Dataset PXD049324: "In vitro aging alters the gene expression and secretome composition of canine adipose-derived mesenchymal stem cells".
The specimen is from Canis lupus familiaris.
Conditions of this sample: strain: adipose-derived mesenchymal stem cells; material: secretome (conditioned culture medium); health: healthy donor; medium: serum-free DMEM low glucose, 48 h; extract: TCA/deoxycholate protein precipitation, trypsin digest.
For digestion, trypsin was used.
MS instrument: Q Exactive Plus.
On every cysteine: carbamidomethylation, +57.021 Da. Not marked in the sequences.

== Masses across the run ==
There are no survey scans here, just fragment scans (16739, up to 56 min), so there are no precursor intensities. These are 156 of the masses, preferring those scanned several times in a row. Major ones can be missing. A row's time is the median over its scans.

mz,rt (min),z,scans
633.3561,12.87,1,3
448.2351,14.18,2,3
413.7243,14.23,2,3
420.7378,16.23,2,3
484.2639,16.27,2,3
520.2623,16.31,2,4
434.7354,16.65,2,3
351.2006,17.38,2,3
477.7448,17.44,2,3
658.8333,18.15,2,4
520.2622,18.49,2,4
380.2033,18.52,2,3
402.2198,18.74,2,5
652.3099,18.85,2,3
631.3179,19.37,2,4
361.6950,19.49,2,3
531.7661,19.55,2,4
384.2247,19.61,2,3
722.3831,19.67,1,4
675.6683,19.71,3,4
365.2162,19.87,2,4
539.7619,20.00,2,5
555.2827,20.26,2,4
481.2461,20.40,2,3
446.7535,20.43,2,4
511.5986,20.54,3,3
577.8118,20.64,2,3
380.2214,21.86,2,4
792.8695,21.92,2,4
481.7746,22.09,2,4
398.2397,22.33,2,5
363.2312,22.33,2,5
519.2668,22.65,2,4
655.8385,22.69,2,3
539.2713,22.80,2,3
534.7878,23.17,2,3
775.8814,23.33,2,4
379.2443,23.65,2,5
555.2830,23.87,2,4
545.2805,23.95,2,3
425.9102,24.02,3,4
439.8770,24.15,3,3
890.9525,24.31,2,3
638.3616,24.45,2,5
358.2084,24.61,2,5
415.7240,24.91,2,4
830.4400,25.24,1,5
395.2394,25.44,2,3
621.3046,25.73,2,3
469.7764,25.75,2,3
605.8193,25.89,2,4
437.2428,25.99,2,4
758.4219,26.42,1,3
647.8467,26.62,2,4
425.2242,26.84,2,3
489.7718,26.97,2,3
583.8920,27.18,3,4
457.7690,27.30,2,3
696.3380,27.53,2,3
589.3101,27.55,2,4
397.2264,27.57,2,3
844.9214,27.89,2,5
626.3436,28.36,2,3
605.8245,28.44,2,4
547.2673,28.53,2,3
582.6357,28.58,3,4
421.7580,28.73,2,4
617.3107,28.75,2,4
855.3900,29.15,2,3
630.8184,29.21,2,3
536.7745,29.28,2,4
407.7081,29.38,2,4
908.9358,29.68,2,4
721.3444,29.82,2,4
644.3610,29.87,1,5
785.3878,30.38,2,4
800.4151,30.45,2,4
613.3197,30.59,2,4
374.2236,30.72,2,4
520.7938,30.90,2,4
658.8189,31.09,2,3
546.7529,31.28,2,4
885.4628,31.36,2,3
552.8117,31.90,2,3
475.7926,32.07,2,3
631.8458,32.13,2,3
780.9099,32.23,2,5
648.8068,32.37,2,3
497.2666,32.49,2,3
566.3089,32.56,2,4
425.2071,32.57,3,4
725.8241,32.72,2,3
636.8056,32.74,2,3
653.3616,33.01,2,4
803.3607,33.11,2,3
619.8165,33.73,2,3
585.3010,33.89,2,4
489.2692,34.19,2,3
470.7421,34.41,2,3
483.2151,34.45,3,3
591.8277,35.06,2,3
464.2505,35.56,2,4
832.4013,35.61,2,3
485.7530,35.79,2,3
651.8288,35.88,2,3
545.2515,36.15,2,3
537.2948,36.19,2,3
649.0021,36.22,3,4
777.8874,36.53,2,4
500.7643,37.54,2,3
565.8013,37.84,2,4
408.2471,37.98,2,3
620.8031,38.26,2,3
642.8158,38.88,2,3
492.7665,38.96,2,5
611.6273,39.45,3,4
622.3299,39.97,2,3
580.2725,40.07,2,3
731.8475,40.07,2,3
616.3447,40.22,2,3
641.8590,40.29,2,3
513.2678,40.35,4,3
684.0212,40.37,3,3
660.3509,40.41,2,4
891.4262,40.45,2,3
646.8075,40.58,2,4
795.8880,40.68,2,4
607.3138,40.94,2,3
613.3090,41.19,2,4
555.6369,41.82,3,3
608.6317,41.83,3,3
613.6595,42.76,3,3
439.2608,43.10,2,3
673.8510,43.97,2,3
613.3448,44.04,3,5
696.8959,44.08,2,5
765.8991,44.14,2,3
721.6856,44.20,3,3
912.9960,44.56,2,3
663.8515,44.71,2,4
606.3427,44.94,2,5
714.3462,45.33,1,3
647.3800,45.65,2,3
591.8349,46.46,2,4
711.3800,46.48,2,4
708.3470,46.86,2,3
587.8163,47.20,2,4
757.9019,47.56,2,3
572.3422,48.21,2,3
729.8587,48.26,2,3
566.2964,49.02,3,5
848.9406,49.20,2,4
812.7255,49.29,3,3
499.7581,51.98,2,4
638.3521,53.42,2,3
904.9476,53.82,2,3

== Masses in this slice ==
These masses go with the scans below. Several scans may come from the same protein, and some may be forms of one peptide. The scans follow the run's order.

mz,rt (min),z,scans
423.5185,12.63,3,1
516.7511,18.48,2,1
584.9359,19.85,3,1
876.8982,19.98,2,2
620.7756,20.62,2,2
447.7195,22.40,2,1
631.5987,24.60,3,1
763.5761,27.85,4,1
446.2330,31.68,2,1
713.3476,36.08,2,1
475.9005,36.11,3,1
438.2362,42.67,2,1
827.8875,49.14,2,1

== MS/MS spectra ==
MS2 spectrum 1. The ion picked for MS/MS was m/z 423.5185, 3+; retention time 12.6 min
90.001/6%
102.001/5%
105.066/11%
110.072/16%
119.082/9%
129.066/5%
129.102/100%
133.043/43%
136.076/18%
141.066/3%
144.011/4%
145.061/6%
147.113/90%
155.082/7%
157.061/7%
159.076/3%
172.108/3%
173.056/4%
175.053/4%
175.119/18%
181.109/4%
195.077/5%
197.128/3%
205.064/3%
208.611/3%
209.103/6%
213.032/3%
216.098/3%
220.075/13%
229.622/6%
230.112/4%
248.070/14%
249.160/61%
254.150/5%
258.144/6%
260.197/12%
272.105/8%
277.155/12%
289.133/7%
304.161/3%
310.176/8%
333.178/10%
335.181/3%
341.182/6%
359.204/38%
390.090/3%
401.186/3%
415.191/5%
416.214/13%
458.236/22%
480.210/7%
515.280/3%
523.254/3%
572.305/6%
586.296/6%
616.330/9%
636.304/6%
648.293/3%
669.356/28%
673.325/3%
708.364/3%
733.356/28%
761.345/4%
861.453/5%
Peak annotations: 129.102 (y1-18); 133.043 (a1); 147.113 (y1); 220.075 (a2); 248.070 (b2); 254.150 (internal PGV); 258.144 (y2-18); 333.178 (y3); 390.090 (b3-18); 401.186 (internal PGVM[Oxidation]); 416.214 (y4-64); 480.210 (y4); 515.280 (y5-64); 572.305 (y6-64); 636.304 (y6); 669.356 (y7-64); 733.356 (y7); 861.453 (y8)
Match: CSCKPGVM[Oxidation]GEK (high, 99%)

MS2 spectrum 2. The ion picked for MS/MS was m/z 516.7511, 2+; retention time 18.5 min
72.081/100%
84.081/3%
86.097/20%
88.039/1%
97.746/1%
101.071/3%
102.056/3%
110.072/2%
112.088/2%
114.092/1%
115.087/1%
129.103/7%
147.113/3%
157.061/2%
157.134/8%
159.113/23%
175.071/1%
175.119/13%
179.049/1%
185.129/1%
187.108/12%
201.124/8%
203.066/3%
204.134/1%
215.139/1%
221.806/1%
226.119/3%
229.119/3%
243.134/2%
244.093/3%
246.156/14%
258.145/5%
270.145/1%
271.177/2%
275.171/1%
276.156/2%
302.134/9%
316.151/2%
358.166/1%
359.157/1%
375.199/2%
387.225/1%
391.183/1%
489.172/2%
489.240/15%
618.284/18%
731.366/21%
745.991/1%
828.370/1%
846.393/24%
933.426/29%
Peak annotations: 72.081 (imm(V)); 86.097 (imm(L/I)); 88.039 (imm(D)); 102.056 (imm(E)); 112.088 (imm(R-17)); 159.113 (a2); 175.071 (internal SD-28); 175.119 (y1); 187.108 (b2); 201.124 (internal DL-28); 203.066 (internal SD); 215.139 (internal LE-28); 229.119 (internal DL); 243.134 (internal LE); 244.093 (internal EN); 246.156 (y2); 302.134 (b3); 316.151 (internal SDL); 375.199 (y3); 489.240 (y4); 618.284 (y5); 731.366 (y6); 846.393 (y7); 933.426 (y8)
Match: VSDLENEAR (high, 99%)

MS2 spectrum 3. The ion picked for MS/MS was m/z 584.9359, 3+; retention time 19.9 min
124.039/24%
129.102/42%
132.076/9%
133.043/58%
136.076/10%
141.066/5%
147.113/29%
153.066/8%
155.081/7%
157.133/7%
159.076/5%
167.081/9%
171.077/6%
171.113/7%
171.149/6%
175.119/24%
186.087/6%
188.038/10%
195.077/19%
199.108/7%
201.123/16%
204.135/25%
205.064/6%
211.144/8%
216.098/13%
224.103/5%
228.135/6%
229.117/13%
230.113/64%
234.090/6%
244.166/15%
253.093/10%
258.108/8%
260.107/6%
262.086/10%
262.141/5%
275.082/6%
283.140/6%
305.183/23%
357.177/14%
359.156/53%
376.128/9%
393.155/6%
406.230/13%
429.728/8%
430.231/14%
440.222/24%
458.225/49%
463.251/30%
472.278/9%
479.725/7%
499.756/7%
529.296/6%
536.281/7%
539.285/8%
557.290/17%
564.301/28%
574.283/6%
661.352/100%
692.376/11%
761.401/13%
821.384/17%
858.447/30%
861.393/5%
Peak annotations: 129.102 (y1-18); 133.043 (imm(C(cam))); 141.066 (internal TG-18); 147.113 (y1); 159.076 (internal TG); 171.113 (internal PT-28); 199.108 (internal PT); 201.123 (internal EV-28); 204.135 (y2); 216.098 (internal TN); 229.117 (internal EV); 230.113 (b2); 234.090 (internal CT-28); 258.108 (internal QE); 260.107 (internal VC); 262.086 (internal CT); 275.082 (internal NC); 305.183 (y3); 357.177 (internal QEV); 359.156 (b3); 376.128 (internal CTN); 406.230 (y4); 430.231 (a4); 458.225 (b4); 463.251 (y5); 529.296 (a5); 539.285 (b5-18); 557.290 (b5); 564.301 (y6); 661.352 (y7); 821.384 (y8)
Match: TQEVVCTNCPTGTTGK (high, 99%)

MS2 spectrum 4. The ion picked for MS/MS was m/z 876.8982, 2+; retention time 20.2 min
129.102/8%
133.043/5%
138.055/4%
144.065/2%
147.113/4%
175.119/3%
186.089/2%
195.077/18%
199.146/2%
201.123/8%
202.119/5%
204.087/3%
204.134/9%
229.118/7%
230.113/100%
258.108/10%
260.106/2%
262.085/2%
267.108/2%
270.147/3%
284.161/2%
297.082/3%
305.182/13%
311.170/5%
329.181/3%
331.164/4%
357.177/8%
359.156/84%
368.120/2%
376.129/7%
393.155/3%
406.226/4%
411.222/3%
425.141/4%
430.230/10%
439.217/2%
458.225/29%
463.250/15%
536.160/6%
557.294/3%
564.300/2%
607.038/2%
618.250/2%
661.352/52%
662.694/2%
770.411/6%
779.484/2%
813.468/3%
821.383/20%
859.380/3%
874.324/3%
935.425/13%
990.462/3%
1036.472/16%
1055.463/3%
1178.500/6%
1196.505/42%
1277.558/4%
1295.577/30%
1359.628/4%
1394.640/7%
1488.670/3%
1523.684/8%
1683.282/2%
The same neutral mass as scan 3, in a different charge state and at about the same time. The peaks in common include that scan's y1, y2, y3, y4, y5, y6, y7 and y8.
Peak annotations: 129.102 (y1-18); 133.043 (imm(C(cam))); 147.113 (y1); 201.123 (internal EV-28); 202.119 (a2); 204.134 (y2); 229.118 (internal EV); 230.113 (b2); 258.108 (internal QE); 260.106 (internal VC); 262.085 (internal CT); 305.182 (y3); 331.164 (a3); 357.177 (internal QEV); 359.156 (b3); 376.129 (internal CTN); 406.226 (y4); 430.230 (a4); 458.225 (b4); 463.250 (y5); 536.160 (internal CTNC); 557.294 (b5); 564.300 (y6); 661.352 (y7); 821.383 (y8); 935.425 (y9); 1036.472 (y10); 1178.500 (y11-18); 1196.505 (y11); 1277.558 (y12-18); 1295.577 (y12); 1394.640 (y13); 1523.684 (y14)
Match: TQEVVCTNCPTGTTGK (high, 99%)

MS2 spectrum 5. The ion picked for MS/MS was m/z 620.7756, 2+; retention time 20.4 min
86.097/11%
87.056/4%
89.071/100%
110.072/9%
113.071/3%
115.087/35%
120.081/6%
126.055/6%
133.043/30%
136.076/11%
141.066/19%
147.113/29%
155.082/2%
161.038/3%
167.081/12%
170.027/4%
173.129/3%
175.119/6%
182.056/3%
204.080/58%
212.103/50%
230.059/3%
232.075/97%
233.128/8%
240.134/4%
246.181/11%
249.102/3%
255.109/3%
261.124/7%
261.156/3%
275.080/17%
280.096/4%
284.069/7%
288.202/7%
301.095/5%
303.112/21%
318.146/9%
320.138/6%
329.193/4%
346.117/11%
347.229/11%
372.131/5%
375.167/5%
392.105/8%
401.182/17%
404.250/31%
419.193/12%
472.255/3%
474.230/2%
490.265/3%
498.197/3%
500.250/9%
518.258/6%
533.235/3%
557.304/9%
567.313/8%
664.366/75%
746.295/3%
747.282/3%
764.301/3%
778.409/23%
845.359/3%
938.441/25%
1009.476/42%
Peak annotations: 87.056 (imm(N)); 133.043 (imm(C(cam))); 136.076 (imm(Y)); 147.113 (y1); 204.080 (a2); 212.103 (internal NP); 232.075 (b2); 233.128 (internal PY-28); 246.181 (y2); 261.124 (internal PY); 275.080 (internal CN); 303.112 (b3); 318.146 (internal PYG); 346.117 (internal ACN); 347.229 (y3); 372.131 (internal CNP); 375.167 (internal NPY); 392.105 (internal CAC); 404.250 (y4); 419.193 (internal PYGT); 518.258 (internal PYGTV); 567.313 (y5); 664.366 (y6); 778.409 (y7); 938.441 (y8); 1009.476 (y9)
Match: ACACNPYGTVK (high, 99%)

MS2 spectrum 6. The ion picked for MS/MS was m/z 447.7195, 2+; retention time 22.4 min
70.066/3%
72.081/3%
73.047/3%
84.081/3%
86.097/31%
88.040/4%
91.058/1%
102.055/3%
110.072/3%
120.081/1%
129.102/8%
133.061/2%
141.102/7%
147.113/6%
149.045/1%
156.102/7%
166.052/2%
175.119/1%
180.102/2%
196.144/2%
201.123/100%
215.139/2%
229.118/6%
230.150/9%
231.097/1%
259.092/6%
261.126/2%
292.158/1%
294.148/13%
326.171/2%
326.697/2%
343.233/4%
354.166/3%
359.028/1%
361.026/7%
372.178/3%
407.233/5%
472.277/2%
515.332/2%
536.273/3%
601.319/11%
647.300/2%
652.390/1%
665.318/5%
Peak annotations: 84.081 (imm(K-17)); 86.097 (imm(L/I)); 88.040 (a1); 102.055 (imm(E)); 129.102 (y1-18); 147.113 (y1); 201.123 (a2); 229.118 (b2); 230.150 (y2-64); 231.097 (internal EE-28); 259.092 (internal EE); 261.126 (internal IM[Oxidation]); 294.148 (y2); 343.233 (y3-64); 354.166 (internal IEE-18); 372.178 (internal IEE); 407.233 (y3); 472.277 (y4-64); 536.273 (y4); 601.319 (y5-64); 647.300 (y5-18); 665.318 (y5)
Match: DIEEIM[Oxidation]K picked at isotope +1 (fairly high, 85%); alternatively DLEELM[Oxidation]K picked at isotope +1 (very low, 15%)

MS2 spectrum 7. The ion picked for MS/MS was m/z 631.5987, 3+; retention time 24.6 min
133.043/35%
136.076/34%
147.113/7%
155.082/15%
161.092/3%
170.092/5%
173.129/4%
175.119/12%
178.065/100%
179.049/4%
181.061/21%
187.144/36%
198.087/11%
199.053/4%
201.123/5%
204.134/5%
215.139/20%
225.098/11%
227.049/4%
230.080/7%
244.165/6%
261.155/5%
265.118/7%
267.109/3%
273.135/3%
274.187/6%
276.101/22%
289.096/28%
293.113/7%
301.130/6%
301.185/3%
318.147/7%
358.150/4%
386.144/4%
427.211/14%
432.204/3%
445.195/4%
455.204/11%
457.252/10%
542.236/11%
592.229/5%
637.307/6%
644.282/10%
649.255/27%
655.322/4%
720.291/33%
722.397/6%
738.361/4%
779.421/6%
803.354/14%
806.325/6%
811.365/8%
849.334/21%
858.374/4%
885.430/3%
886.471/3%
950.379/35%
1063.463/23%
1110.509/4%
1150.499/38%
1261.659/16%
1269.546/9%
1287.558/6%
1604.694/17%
Peak annotations: 133.043 (a1); 136.076 (imm(Y)); 155.082 (internal PG); 173.129 (internal SL-28); 179.049 (y1); 187.144 (internal LT-28); 201.123 (internal SL); 215.139 (internal LT); 225.098 (internal HS); 273.135 (internal YH-28); 276.101 (y2); 289.096 (b2); 301.130 (internal YH); 318.147 (internal PGY); 358.150 (internal GYH); 432.204 (y3); 445.195 (internal AGCR); 455.204 (internal PGYH); 542.236 (internal PGYHS); 592.229 (y4); 644.282 (y11(2+)); 649.255 (y5); 655.322 (internal PGYHSL); 720.291 (y6); 849.334 (y7); 858.374 (y15-17(2+)); 950.379 (y8); 1063.463 (y9); 1150.499 (y10); 1269.546 (y11-18); 1287.558 (y11); 1604.694 (y14)
Match: CQPGYHSLTEAGCRPC (high, 99%)

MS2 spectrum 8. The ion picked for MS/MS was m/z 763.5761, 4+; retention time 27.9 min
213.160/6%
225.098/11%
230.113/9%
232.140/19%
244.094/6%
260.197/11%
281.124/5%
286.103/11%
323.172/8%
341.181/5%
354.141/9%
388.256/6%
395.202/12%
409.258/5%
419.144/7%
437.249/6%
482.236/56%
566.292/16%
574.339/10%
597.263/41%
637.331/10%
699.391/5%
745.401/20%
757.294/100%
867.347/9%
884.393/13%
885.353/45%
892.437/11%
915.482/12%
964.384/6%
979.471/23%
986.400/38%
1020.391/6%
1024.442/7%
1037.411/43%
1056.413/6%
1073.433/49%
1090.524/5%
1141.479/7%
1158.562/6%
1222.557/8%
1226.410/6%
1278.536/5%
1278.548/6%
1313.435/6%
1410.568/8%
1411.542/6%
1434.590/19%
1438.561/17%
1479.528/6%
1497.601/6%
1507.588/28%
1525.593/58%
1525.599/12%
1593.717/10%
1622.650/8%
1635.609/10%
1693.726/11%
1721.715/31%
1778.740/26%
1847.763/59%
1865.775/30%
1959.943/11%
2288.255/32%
Peak annotations: 213.160 (b2); 225.098 (internal SH); 230.113 (internal TQ); 232.140 (y2); 341.181 (internal SPVG); 354.141 (internal SHE); 395.202 (y3); 409.258 (a4); 437.249 (b4); 482.236 (y4); 566.292 (b5); 597.263 (y5); 637.331 (b6); 757.294 (y6); 867.347 (y7-18); 884.393 (b8); 885.353 (y7); 986.400 (y8); 1024.442 (b19-18(2+)); 1056.413 (y9-17); 1073.433 (y9); 1141.479 (b10); 1278.536 (b11); 1410.568 (b25(2+)); 1438.561 (b12); 1497.601 (a13); 1507.588 (b13-18); 1525.599 (b13); 1622.650 (b14); 1693.726 (a15); 1721.715 (b15); 1778.740 (b16); 1847.763 (b17-18); 1865.775 (b17)
Match: LVSHEACSPCHCSPVGSLSTQCDSYGR (high, 99%)
Another precursor seems to contribute: SSEDQSM[Oxidation]GNWQIK [z=2] - 260.197 (y2); 388.256 (y3); 419.144 (b4); 574.339 (y4); 745.401 (y6); 892.437 (y7); 979.471 (y8); 1222.557 (y10)

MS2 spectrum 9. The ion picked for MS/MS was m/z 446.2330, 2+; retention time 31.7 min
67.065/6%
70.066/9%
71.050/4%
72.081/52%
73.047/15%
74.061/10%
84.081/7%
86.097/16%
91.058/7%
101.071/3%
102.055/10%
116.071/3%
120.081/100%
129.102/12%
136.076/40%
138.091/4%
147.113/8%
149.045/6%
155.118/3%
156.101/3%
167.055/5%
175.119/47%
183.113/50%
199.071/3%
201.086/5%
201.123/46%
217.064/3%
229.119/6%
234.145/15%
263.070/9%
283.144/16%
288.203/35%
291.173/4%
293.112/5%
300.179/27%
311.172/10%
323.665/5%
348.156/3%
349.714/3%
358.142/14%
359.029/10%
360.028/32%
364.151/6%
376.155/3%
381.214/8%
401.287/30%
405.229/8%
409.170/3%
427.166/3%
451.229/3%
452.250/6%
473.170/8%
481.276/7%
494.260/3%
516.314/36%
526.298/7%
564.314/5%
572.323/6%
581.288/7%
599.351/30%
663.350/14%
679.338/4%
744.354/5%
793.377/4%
Peak annotations: 72.081 (imm(V)); 86.097 (imm(L/I)); 102.055 (a1); 175.119 (y1); 201.123 (a2); 229.119 (b2); 288.203 (y2); 323.665 (y5-17(2+)); 348.156 (a3); 358.142 (b3-18); 376.155 (b3); 401.287 (y3); 473.170 (b4-18); 516.314 (y4); 599.351 (y5-64); 663.350 (y5)
Match: EVM[Oxidation]DLLR (high, 99%)

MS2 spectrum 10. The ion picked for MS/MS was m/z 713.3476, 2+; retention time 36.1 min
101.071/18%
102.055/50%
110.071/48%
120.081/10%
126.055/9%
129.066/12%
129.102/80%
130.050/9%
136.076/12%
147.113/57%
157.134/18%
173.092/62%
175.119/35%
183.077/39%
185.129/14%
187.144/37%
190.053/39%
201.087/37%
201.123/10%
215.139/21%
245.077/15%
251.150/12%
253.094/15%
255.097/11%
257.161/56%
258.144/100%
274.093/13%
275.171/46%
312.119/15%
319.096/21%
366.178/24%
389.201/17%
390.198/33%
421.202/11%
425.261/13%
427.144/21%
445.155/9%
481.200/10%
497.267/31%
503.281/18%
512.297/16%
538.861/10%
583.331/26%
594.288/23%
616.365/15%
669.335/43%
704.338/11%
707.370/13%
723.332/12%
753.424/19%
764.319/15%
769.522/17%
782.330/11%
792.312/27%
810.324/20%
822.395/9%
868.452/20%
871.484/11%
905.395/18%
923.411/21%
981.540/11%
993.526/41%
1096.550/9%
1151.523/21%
Peak annotations: 101.071 (imm(Q)); 102.055 (a1); 110.071 (imm(H)); 129.102 (y1-18); 147.113 (y1); 173.092 (a2); 183.077 (b2-18); 201.087 (b2); 245.077 (internal ED); 251.150 (internal HL); 253.094 (internal DH); 257.161 (y2-18); 258.144 (y2-17); 275.171 (y2); 312.119 (b3-18); 366.178 (internal LDH); 390.198 (y3); 427.144 (b4-18); 445.155 (b4); 481.200 (internal DLDH); 503.281 (y4); 616.365 (y5); 704.338 (prec-18(2+)); 753.424 (y6); 782.330 (a7); 792.312 (b7-18); 810.324 (b7); 868.452 (y7); 905.395 (b8-18); 923.411 (b8); 981.540 (y8); 1151.523 (b10)
Match: EAEDLDHLIDQK (high, 99%)

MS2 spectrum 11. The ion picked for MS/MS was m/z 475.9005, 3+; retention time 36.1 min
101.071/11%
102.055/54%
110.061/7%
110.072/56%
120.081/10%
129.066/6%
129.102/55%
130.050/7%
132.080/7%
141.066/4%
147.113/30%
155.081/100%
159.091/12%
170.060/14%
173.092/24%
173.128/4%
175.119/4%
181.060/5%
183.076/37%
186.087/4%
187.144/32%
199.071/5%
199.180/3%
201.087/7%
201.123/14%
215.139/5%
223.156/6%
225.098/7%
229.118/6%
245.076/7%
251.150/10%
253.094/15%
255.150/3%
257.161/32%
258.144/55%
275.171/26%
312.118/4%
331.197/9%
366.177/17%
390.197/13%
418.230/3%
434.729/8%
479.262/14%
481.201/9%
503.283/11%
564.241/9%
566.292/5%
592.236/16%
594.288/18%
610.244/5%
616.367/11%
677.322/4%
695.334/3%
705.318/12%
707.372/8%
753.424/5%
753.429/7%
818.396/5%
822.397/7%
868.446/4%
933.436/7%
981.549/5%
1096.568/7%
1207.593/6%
The same neutral mass as scan 10, at another charge and at about the same time. The peaks in common include scan 10's b2, y1, y2, y3, y4, y5, y6 and y7.
Peak annotations: 101.071 (imm(Q)); 102.055 (a1); 110.072 (imm(H)); 129.102 (y1-18); 147.113 (y1); 173.092 (a2); 183.076 (b2-18); 201.087 (b2); 257.161 (y2-18); 258.144 (y2-17); 275.171 (y2); 312.118 (b3-18); 366.177 (internal LDH); 390.197 (y3); 434.729 (y7(2+)); 479.262 (internal LDHL); 481.201 (internal DLDH); 503.283 (y4); 616.367 (y5); 753.424 (y6); 868.446 (y7); 1096.568 (y9); 1207.593 (y10-18)
Match: EAEDLDHLIDQK (high, 99%)

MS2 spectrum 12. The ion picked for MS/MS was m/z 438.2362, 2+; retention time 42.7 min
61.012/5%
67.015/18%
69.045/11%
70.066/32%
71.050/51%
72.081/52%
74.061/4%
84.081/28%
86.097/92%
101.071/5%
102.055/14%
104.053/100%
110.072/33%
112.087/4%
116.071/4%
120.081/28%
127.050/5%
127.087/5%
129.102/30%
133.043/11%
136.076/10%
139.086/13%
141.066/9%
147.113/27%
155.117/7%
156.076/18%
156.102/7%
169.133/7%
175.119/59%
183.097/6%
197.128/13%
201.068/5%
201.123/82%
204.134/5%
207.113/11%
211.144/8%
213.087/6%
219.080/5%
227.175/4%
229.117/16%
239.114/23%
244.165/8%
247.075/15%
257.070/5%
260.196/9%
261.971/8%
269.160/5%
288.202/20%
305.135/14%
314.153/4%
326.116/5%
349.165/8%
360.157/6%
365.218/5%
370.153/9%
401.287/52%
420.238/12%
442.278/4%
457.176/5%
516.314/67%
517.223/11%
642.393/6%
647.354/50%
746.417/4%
Relative to scan 9, this peptide measures about 15.99 Da lighter. Recurring here: scan 9's b2, y1, y2, y3 and y4. Moved by the same mass: scan 9's b3 to 360.157, y5 to 647.354.
Peak annotations: 72.081 (imm(V)); 86.097 (imm(L/I)); 102.055 (a1); 104.053 (imm(M)); 112.087 (imm(R-17)); 175.119 (y1); 201.123 (a2); 219.080 (internal MD-28); 227.175 (internal LL); 229.117 (b2); 247.075 (internal MD); 288.202 (y2); 360.157 (b3); 401.287 (y3); 457.176 (b4-18); 516.314 (y4); 647.354 (y5); 746.417 (y6)
Match: EVMDLLR (high, 99%)

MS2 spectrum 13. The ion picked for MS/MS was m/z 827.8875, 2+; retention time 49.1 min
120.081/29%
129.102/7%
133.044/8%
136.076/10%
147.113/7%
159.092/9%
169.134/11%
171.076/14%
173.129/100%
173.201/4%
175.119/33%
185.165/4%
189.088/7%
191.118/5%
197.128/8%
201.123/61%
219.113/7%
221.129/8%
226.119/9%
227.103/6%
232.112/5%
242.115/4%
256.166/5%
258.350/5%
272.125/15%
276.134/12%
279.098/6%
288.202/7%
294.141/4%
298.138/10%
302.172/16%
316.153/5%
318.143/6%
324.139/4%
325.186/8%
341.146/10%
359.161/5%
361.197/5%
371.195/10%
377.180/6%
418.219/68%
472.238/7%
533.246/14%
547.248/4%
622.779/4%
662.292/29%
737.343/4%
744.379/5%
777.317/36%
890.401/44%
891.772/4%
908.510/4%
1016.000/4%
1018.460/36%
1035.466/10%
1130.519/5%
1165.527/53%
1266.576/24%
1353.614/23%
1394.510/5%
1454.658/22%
Peak annotations: 120.081 (imm(F)); 159.092 (imm(W)); 171.076 (internal TS-18); 173.129 (a2); 175.119 (y1); 189.088 (internal TS); 201.123 (b2); 276.134 (internal FQ); 302.172 (b3); 361.197 (y2); 371.195 (b4-18); 377.180 (internal TFQ); 418.219 (y3); 472.238 (b5-18); 533.246 (y4); 662.292 (y5); 777.317 (y6); 890.401 (y7); 1018.460 (y8); 1165.527 (y9); 1266.576 (y10); 1353.614 (y11); 1454.658 (y12)
Match: SITSTFQIDEDGWR (high, 99%)

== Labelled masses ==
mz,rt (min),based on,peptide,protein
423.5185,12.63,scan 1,CSCKPGVM[Oxidation]GEK,LAMC1
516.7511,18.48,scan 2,VSDLENEAR,LAMC1
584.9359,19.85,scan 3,TQEVVCTNCPTGTTGK,LAMC1
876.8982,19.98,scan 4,TQEVVCTNCPTGTTGK,LAMC1
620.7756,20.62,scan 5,ACACNPYGTVK,LAMC1
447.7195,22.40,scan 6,DIEEIM[Oxidation]K picked at isotope +1,LAMC1
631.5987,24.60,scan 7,CQPGYHSLTEAGCRPC,LAMC1
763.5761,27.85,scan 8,LVSHEACSPCHCSPVGSLSTQCDSYGR,LAMC1
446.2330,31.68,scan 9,EVM[Oxidation]DLLR,LAMC1
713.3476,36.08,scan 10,EAEDLDHLIDQK,LAMC1
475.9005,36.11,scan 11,EAEDLDHLIDQK,LAMC1
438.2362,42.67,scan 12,EVMDLLR,LAMC1
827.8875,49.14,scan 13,SITSTFQIDEDGWR,LAMC1

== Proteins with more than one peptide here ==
- Scans 1, 2, 3, 4, 5, 6, 7, 8, 9, 10, 11, 12 and 13: 10 peptides of Laminin subunit gamma-1 (LAMC1, A0A8C0M627). These scans cover residues 388-425, 429-444, 513-526, 786-801, 882-892, 1080-1086, 1291-1302, 1557-1565 and 1577-1583 of its 1608 residues.